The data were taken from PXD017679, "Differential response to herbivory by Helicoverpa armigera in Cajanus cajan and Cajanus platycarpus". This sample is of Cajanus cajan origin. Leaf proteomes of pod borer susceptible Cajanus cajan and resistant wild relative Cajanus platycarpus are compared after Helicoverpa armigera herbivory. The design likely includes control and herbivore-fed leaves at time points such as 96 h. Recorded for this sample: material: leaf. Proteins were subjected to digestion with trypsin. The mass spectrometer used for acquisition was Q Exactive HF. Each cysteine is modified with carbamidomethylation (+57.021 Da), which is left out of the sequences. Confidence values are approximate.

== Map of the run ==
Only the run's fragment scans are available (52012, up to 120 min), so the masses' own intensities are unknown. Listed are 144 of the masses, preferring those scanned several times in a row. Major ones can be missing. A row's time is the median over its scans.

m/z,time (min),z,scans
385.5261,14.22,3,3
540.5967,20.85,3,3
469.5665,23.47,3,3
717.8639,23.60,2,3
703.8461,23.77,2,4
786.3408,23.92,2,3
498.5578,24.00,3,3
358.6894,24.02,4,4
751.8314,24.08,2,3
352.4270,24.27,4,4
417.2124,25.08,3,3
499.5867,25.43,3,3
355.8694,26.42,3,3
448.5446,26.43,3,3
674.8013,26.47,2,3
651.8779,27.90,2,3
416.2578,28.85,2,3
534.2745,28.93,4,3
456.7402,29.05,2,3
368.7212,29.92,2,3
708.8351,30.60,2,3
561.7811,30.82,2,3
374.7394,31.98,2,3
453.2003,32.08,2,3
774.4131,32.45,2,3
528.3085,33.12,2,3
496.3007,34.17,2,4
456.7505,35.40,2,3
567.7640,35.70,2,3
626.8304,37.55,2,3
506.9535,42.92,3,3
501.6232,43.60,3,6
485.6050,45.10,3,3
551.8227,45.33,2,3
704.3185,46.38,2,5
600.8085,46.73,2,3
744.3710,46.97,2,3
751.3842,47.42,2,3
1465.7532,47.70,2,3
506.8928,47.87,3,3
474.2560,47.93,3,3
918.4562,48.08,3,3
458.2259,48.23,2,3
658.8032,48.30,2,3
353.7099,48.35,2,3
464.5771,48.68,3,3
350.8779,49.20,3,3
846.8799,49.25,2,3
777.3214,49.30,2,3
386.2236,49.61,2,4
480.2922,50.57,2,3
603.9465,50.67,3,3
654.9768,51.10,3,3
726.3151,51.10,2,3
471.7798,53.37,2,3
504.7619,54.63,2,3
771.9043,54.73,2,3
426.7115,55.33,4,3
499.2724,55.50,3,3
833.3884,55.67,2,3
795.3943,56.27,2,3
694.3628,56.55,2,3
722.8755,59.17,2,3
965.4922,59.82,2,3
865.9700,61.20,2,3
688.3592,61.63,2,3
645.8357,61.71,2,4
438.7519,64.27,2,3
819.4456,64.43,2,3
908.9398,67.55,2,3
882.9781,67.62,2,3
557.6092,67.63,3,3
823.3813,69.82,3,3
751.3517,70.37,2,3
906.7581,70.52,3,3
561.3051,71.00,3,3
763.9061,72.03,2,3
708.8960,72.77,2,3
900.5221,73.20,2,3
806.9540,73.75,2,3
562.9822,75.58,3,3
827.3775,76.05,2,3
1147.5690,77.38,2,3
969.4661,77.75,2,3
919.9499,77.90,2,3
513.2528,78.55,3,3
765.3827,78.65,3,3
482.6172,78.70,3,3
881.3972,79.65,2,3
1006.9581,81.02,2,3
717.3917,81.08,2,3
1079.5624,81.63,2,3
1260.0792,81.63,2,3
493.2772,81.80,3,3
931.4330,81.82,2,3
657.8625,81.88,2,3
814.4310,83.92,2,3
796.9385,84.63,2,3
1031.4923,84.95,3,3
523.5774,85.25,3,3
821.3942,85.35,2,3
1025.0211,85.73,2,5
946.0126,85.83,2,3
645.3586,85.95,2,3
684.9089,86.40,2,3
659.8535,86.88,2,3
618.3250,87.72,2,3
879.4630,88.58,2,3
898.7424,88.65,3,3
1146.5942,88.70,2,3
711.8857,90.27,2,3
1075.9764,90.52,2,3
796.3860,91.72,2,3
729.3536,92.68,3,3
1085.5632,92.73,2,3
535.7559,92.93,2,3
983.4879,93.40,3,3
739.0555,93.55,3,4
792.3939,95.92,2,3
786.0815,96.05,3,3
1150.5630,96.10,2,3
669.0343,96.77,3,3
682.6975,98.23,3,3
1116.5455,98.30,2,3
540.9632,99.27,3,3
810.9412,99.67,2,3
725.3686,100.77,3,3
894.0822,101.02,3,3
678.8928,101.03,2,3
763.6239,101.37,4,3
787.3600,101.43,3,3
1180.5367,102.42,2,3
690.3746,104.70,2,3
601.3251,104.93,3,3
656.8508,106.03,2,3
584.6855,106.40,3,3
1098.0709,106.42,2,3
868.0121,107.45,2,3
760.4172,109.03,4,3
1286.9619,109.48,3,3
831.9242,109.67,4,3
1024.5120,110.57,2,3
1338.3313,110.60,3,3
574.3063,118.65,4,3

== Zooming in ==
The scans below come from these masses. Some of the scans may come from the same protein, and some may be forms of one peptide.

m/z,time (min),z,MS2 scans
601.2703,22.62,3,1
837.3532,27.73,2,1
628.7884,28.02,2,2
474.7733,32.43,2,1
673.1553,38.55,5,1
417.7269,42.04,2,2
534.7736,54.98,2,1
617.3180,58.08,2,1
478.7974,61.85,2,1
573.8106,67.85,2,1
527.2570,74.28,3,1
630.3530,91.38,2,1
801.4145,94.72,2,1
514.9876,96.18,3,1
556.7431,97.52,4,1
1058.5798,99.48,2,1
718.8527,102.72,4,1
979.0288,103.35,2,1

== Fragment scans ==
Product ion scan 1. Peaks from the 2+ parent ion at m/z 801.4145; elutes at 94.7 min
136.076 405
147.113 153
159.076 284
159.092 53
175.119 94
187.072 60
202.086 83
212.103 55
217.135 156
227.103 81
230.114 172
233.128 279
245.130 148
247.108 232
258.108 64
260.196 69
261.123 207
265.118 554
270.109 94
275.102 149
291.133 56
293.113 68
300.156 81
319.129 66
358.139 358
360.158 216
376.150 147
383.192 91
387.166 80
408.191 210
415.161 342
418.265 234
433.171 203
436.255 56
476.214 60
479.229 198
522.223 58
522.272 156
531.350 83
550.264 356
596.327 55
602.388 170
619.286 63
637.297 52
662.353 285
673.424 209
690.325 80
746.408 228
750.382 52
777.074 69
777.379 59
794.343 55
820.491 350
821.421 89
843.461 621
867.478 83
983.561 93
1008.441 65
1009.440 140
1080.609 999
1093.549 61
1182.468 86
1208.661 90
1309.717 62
Matches:
#1 EYTGAPYFAAISALK (99%)
Protein: ATP-dependent (S)-NAD(P)H-hydrate dehydratase (KK1_004501, A0A151STR1)
Assignments: Y immonium at 136.08, y1+ at 147.11, int TGA-H2O at 212.10, int TGA at 230.11, y2+ at 260.20, a2+ at 265.12, b2-H2O+ at 275.10, b2+ at 293.11, b3-H2O+ at 376.15, int PYF at 408.19, y4+ at 418.27, b4-H2O+ at 433.17, int APYF at 479.23, b5+ at 522.22, y5+ at 531.35, int PYFAA at 550.26, y12-NH3++ at 596.33, y6+ at 602.39, y7+ at 673.42, y8+ at 820.49, y9+ at 983.56, y10+ at 1080.61, y12+ at 1208.66, y13+ at 1309.72

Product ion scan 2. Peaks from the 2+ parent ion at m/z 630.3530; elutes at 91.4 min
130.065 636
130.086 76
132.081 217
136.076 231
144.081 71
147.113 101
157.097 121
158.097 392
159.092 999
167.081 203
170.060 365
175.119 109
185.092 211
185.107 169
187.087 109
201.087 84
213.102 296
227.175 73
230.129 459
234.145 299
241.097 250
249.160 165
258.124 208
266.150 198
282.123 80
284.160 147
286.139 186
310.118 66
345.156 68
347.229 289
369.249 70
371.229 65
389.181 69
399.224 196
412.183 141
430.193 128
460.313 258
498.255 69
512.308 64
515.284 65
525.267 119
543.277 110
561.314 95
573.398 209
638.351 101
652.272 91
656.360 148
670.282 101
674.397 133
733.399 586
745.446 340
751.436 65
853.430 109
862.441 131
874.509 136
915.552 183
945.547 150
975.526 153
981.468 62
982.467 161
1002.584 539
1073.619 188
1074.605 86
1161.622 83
Matches:
#1 WASGLGDILLSK (99%)
Protein: Cellulose synthase-like protein H1 (KK1_034950, A0A151RM21)
Assignments: y1-NH3+ at 130.09, y1+ at 147.11, W immonium at 159.09, a2+ at 230.13, y2+ at 234.15, b2+ at 258.12, int LGD at 286.14, b3+ at 345.16, y3+ at 347.23, int LGDI at 399.22, y4+ at 460.31, y5+ at 573.40, y7+ at 745.45, y9+ at 915.55, y10+ at 1002.58, y11+ at 1073.62

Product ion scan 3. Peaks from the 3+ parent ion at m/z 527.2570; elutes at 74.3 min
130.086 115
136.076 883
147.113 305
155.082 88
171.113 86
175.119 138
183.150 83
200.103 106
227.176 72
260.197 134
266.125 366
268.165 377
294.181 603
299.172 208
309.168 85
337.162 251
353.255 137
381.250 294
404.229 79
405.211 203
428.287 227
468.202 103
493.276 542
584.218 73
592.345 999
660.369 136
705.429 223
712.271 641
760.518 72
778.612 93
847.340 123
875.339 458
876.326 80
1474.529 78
Matches:
#1 AGHAMEDYLVAQFK (99%)
Protein: protein-serine/threonine phosphatase (KK1_035983, A0A151RJE8)
Assignments: y1-NH3+ at 130.09, Y immonium at 136.08, y1+ at 147.11, int VA at 171.11, int AQ at 200.10, b3+ at 266.13, y2+ at 294.18, int VAQ at 299.17, a4+ at 309.17, b4+ at 337.16, y3-H2O+ at 404.23, y3-NH3+ at 405.21, b5+ at 468.20, y4+ at 493.28, y5+ at 592.35, y6+ at 705.43, b7+ at 712.27, a8+ at 847.34, b8+ at 875.34

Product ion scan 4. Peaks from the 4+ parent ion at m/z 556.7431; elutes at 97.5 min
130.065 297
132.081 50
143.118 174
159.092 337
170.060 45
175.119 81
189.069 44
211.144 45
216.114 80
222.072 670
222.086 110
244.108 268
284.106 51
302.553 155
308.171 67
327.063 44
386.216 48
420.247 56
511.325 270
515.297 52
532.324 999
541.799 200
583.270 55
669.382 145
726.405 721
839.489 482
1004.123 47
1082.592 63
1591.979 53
Matches: unknown

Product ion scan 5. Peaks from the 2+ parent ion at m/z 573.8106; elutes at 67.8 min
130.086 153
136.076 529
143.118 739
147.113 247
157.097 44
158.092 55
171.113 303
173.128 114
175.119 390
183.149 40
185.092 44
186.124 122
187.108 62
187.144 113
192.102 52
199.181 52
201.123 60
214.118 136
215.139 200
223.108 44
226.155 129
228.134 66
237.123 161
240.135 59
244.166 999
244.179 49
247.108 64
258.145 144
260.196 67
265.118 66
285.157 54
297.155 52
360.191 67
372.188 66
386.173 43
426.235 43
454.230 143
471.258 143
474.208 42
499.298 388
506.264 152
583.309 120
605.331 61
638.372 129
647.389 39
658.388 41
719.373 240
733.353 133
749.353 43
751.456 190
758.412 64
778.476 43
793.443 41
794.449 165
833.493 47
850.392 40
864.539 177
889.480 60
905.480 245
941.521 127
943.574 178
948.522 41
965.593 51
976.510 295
Matches:
#1 AVSGINVFDPK (99%)
Protein: Sucrose synthase (KK1_016193, A0A151T3R5)
Assignments: y1-NH3+ at 130.09, a2+ at 143.12, y1+ at 147.11, b2+ at 171.11, y2-H2O+ at 226.16, b3-H2O+ at 240.14, y2+ at 244.17, b3+ at 258.15, int GIN at 285.16, b4-H2O+ at 297.16, y6++ at 360.19, int SGIN at 372.19, y4+ at 506.26, y5+ at 605.33, y6+ at 719.37, y8+ at 889.48, y9+ at 976.51

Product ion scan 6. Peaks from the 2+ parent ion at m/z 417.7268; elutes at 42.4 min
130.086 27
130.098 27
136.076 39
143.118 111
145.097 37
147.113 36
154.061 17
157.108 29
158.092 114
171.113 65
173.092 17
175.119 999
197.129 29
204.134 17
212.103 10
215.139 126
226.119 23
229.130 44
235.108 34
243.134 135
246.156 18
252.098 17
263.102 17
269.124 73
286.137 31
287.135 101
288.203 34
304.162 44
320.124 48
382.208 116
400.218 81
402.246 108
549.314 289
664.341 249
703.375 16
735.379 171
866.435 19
Matches:
#1 VADFGVAR (99%)
Protein: non-specific serine/threonine protein kinase (KK1_007504, A0A151U6G2)
Assignments: a2+ at 143.12, y1-H2O+ at 157.11, y1-NH3+ at 158.09, b2+ at 171.11, y1+ at 175.12, y2-NH3+ at 229.13, int DF-CO at 235.11, y2+ at 246.16, int DF at 263.10, b3+ at 286.14, int DFG at 320.12, y4+ at 402.25, y5+ at 549.31, y6+ at 664.34, y7+ at 735.38

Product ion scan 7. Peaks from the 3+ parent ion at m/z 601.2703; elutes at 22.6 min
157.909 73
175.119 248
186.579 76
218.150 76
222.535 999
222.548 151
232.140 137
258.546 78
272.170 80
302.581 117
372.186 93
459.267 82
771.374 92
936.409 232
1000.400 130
Matches:
#1 KDQPASNEDDNENIGR (90%)
Protein: Cellulose synthase-like protein H1 (KK1_034950, A0A151RM21)
Assignments: y1+ at 175.12, y2+ at 232.14, b3+ at 372.19, y4+ at 459.27

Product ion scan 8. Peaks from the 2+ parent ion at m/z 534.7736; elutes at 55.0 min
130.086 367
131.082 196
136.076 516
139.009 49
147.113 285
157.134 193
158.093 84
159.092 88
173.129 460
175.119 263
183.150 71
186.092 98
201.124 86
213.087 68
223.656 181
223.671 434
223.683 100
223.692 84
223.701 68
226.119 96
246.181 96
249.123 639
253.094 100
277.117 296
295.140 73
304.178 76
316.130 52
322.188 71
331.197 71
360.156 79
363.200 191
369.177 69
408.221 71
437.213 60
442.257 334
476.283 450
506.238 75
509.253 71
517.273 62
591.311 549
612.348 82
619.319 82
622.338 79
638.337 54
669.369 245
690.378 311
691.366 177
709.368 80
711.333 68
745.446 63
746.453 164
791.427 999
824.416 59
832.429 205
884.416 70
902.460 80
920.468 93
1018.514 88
Matches:
#1 FETVDLTSR via the M+1 peak (99%)
Protein: DUF7906 domain-containing protein (KK1_004152, A0A151SSR7)
Assignments: y1-NH3+ at 158.09, y1+ at 175.12, a2+ at 249.12, b2+ at 277.12, b3-H2O+ at 360.16, y3+ at 363.20, y4+ at 476.28, y5+ at 591.31, y6+ at 690.38, y7+ at 791.43, y8-H2O+ at 902.46, y8+ at 920.47

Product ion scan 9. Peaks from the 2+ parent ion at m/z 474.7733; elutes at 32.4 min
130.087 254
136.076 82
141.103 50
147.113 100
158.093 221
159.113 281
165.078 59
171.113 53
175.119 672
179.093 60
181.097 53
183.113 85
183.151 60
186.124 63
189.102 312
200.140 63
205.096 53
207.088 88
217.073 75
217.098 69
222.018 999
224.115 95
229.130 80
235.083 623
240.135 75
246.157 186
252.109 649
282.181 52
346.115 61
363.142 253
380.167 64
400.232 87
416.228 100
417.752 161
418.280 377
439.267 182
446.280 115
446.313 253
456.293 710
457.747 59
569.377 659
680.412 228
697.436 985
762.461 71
Matches:
#1 NHQLPLAR (99%)
Protein: Nuclear transcription factor Y subunit C-1 (KK1_046789, A0A151QQD2)
Assignments: y1-NH3+ at 158.09, y1+ at 175.12, a2+ at 224.12, y2-NH3+ at 229.13, b2-NH3+ at 235.08, y2+ at 246.16, b2+ at 252.11, int PLA at 282.18, b3-NH3+ at 363.14, b3+ at 380.17, y7++ at 417.75, y4-NH3+ at 439.27, y4+ at 456.29, y5+ at 569.38, y6-NH3+ at 680.41, y6+ at 697.44

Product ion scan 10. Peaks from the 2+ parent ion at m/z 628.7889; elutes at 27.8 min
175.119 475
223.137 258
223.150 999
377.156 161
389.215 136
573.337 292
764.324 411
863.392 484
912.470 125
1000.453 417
Matches:
#1 QQHVMEDVDR (99%)
Protein: Sucrose synthase (KK1_016193, A0A151T3R5)
Assignments: y1+ at 175.12, b3-NH3+ at 377.16, y3+ at 389.22, y6+ at 764.32, y7+ at 863.39, y8+ at 1000.45

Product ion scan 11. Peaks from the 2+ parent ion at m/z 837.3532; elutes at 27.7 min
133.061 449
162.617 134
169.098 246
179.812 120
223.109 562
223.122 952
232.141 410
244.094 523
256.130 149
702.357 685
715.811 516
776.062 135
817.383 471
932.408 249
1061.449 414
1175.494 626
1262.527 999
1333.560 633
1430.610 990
Matches:
#1 DQPASNEDDNENIGR (99%)
Protein: Cellulose synthase-like protein H1 (KK1_034950, A0A151RM21)
Assignments: int PA at 169.10, y2+ at 232.14, b2+ at 244.09, int PAS at 256.13, y6+ at 702.36, y13++ at 715.81, y7+ at 817.38, y8+ at 932.41, y9+ at 1061.45, y10+ at 1175.49, y11+ at 1262.53, y12+ at 1333.56, y13+ at 1430.61

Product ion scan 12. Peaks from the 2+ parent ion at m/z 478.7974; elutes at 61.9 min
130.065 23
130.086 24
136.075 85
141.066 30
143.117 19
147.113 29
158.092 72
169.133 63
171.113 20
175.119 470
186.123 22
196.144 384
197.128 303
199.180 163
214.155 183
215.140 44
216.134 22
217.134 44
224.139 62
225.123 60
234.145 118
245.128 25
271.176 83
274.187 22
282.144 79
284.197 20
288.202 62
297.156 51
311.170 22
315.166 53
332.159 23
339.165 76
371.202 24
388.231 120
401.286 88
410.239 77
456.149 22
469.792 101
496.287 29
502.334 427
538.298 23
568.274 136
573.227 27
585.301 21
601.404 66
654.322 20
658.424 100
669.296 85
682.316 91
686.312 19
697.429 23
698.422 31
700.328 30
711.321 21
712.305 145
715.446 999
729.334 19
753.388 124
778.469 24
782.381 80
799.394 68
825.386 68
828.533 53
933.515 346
Matches:
#1 QIGGVTILR (99%)
Protein: ATP-dependent (S)-NAD(P)H-hydrate dehydratase (KK1_004501, A0A151STR1)
Assignments: int IG-CO at 143.12, y1-NH3+ at 158.09, int IG at 171.11, y1+ at 175.12, int TI-H2O at 197.13, a2+ at 214.16, int TI at 215.14, b2-H2O+ at 224.14, b2-NH3+ at 225.12, a3+ at 271.18, b3-NH3+ at 282.14, y2+ at 288.20, int GGVT at 315.17, b4-NH3+ at 339.17, y3+ at 401.29, precursor-H2O++ at 469.79, y4+ at 502.33, b6-H2O+ at 538.30, y5+ at 601.40, y6+ at 658.42, y7-H2O+ at 697.43, y7-NH3+ at 698.42, y7+ at 715.45, y8+ at 828.53

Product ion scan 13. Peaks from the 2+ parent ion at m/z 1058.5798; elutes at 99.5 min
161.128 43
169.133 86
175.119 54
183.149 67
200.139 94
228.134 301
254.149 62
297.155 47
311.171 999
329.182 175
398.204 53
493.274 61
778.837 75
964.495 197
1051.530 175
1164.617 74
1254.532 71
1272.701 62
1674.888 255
Matches:
#1 NLTIPVNSIISPTYEEVVK (90%)
Protein: DnaJ isogeny subfamily B member 13 (KK1_045547, A0A151QTK6)
Assignments: a2+ at 200.14, b2+ at 228.13, b3-H2O+ at 311.17, b3+ at 329.18, int PVNS at 398.20, y8+ at 964.50, y9+ at 1051.53, y10+ at 1164.62, y15+ at 1674.89

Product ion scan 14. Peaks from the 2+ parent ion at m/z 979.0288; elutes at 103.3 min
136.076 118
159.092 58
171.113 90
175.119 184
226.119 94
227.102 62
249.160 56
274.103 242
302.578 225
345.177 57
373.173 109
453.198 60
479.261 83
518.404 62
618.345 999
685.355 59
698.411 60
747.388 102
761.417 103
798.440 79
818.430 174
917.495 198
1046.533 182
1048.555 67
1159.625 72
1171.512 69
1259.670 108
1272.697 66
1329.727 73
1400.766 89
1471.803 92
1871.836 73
Matches:
#1 SADVLAAGLLEVAEPSLSSK (99%)
Protein: DUF7906 domain-containing protein (KK1_004152, A0A151SSR7)
Assignments: int GL at 171.11, int EP at 227.10, b3+ at 274.10, a4+ at 345.18, b4+ at 373.17, y6+ at 618.35, b8+ at 685.36, y7+ at 747.39, b9+ at 798.44, y8+ at 818.43, y9+ at 917.50, y10+ at 1046.53, y11+ at 1159.63, y12+ at 1272.70, y13+ at 1329.73, y14+ at 1400.77, y15+ at 1471.80

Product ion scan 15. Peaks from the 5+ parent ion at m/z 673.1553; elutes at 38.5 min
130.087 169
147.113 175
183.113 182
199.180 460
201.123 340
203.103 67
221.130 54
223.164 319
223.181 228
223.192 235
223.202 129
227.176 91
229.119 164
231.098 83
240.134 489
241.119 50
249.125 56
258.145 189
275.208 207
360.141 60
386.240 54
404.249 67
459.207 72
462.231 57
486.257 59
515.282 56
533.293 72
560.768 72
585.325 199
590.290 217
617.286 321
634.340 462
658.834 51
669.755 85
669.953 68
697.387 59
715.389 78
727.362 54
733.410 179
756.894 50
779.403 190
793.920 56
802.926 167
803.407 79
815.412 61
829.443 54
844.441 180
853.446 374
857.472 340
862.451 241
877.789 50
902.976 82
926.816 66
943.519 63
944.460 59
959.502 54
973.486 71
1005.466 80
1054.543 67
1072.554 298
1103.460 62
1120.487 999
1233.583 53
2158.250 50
Matches: no reliable match

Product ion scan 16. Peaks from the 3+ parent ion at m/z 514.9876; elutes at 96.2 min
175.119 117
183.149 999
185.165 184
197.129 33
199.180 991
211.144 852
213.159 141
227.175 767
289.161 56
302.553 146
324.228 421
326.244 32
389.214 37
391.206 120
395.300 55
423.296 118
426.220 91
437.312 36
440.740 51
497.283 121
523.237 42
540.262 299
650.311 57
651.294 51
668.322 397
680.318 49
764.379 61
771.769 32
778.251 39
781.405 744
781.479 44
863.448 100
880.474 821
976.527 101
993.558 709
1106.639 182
Matches:
#1 LLIPIIVLQNHNR (99%)
Protein: DUF7906 domain-containing protein (KK1_004152, A0A151SSR7)
Assignments: y1+ at 175.12, int IP-CO at 183.15, int IV-CO at 185.17, a2+ at 199.18, int IP at 211.14, int IV at 213.16, b2+ at 227.18, y2+ at 289.16, int LIP at 324.23, int IIV at 326.24, y6++ at 391.21, int PIIV at 423.30, y3+ at 426.22, b4+ at 437.31, y7++ at 440.74, y8++ at 497.28, y4-NH3+ at 523.24, y4+ at 540.26, y5-NH3+ at 651.29, y5+ at 668.32, y6-NH3+ at 764.38, y6+ at 781.41, y7-NH3+ at 863.45, y7+ at 880.47, y8-NH3+ at 976.53, y8+ at 993.56, y9+ at 1106.64

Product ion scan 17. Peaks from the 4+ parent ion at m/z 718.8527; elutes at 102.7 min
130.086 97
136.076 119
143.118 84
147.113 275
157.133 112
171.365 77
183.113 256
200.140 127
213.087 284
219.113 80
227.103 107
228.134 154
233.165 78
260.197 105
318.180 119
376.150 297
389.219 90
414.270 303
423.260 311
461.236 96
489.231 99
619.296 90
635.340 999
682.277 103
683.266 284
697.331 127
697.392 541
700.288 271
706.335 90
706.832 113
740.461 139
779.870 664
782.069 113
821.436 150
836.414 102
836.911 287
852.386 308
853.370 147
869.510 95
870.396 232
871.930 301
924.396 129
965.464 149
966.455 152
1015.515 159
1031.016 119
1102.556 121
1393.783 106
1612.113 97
Matches:
#1 QVDNNELGLFAIFDGHSGHSVPDYLK (99%)
Protein: protein-serine/threonine phosphatase (KK1_035983, A0A151RJE8)
Assignments: y1-NH3+ at 130.09, Y immonium at 136.08, y1+ at 147.11, a2+ at 200.14, int PD at 213.09, int FA at 219.11, b2+ at 228.13, y2+ at 260.20, int GLF at 318.18, int PDY at 376.15, int GLFA at 389.22, y3+ at 423.26, int PDYL at 489.23, y5+ at 635.34, b6-H2O+ at 682.28, b6-NH3+ at 683.27, y13-H2O++ at 697.33, b6+ at 700.29, y13++ at 706.34, y13++ 13C at 706.83, y14++ at 779.87, y7+ at 821.44, y15++ at 836.41, b8-H2O+ at 852.39, b8-NH3+ at 853.37, b8+ at 870.40, y16++ at 871.93, b9-H2O+ at 965.46, b9-NH3+ at 966.46, y9+ at 1015.52, y10+ at 1102.56

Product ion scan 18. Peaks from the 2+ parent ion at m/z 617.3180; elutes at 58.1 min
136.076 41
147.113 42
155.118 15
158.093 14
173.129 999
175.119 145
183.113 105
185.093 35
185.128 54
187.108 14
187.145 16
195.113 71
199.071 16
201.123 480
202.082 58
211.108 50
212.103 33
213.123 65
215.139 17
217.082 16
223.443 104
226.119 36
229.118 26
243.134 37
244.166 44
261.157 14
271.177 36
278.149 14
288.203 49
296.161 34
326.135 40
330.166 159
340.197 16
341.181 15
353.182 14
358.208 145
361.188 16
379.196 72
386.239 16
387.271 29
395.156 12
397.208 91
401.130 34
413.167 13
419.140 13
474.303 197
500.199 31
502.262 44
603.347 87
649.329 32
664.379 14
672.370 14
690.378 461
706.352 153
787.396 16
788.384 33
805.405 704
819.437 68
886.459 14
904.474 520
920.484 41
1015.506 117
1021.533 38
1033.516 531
Matches:
#1 SLEVDSESVIR (99%)
Protein: ATP-dependent (S)-NAD(P)H-hydrate dehydratase (KK1_004501, A0A151STR1)
Assignments: y1-NH3+ at 158.09, a2+ at 173.13, y1+ at 175.12, b2-H2O+ at 183.11, int SV at 187.11, int SE-H2O at 199.07, b2+ at 201.12, int EV-H2O at 211.11, int LE-CO at 215.14, int SE at 217.08, int EV at 229.12, int LE at 243.13, y2-NH3+ at 271.18, y2+ at 288.20, b3+ at 330.17, y3+ at 387.27, int DSES at 419.14, y4+ at 474.30, y5+ at 603.35, y6-H2O+ at 672.37, y6+ at 690.38, y7-H2O+ at 787.40, y7-NH3+ at 788.38, y7+ at 805.41, y8-H2O+ at 886.46, y8+ at 904.47, y9-H2O+ at 1015.51, y9+ at 1033.52

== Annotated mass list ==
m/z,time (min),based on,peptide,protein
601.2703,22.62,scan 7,KDQPASNEDDNENIGR,Cellulose synthase-like protein H1 (A0A151RM21)
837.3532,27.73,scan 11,DQPASNEDDNENIGR,Cellulose synthase-like protein H1 (A0A151RM21)
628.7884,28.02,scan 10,QQHVMEDVDR,Sucrose synthase (A0A151T3R5)
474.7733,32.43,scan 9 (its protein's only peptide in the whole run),NHQLPLAR,Nuclear transcription factor Y subunit C-1 (A0A151QQD2) (rests on one peptide)
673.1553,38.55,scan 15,not assigned,-
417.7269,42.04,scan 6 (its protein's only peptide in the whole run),VADFGVAR,non-specific serine/threonine protein kinase (A0A151U6G2) (rests on one peptide)
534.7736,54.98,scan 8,FETVDLTSR via the M+1 peak,DUF7906 domain-containing protein (A0A151SSR7)
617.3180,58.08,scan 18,SLEVDSESVIR,ATP-dependent (S)-NAD(P)H-hydrate dehydratase (A0A151STR1)
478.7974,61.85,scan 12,QIGGVTILR,ATP-dependent (S)-NAD(P)H-hydrate dehydratase (A0A151STR1)
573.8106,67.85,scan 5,AVSGINVFDPK,Sucrose synthase (A0A151T3R5)
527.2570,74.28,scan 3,AGHAMEDYLVAQFK,protein-serine/threonine phosphatase (A0A151RJE8)
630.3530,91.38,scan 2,WASGLGDILLSK,Cellulose synthase-like protein H1 (A0A151RM21)
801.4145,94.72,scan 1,EYTGAPYFAAISALK,ATP-dependent (S)-NAD(P)H-hydrate dehydratase (A0A151STR1)
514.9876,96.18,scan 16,LLIPIIVLQNHNR,DUF7906 domain-containing protein (A0A151SSR7)
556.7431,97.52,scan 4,not assigned,-
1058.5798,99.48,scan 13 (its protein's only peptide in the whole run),NLTIPVNSIISPTYEEVVK,DnaJ isogeny subfamily B member 13 (A0A151QTK6) (rests on one peptide)
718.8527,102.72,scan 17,QVDNNELGLFAIFDGHSGHSVPDYLK,protein-serine/threonine phosphatase (A0A151RJE8)
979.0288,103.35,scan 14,SADVLAAGLLEVAEPSLSSK,DUF7906 domain-containing protein (A0A151SSR7)

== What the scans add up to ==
- Scans 1, 12 and 18: 3 peptides of ATP-dependent (S)-NAD(P)H-hydrate dehydratase (KK1_004501, A0A151STR1). These scans cover residues 53-63, 89-103 and 255-263 of its 371 residues.
- Scans 2, 7 and 11: 3 peptides of Cellulose synthase-like protein H1 (KK1_034950, A0A151RM21). These scans cover residues 217-228 and 352-367 of its 462 residues.
- Scans 3 and 17: 2 peptides of protein-serine/threonine phosphatase (KK1_035983, A0A151RJE8). These scans cover residues 44-83 of its 282 residues.
- Scans 5 and 10: 2 peptides of Sucrose synthase (KK1_016193, A0A151T3R5). These scans cover residues 48-57 and 500-510 of its 909 residues.
- Scans 8, 14 and 16: 3 peptides of DUF7906 domain-containing protein (KK1_004152, A0A151SSR7). These scans cover residues 338-359 and 447-466 of its 807 residues.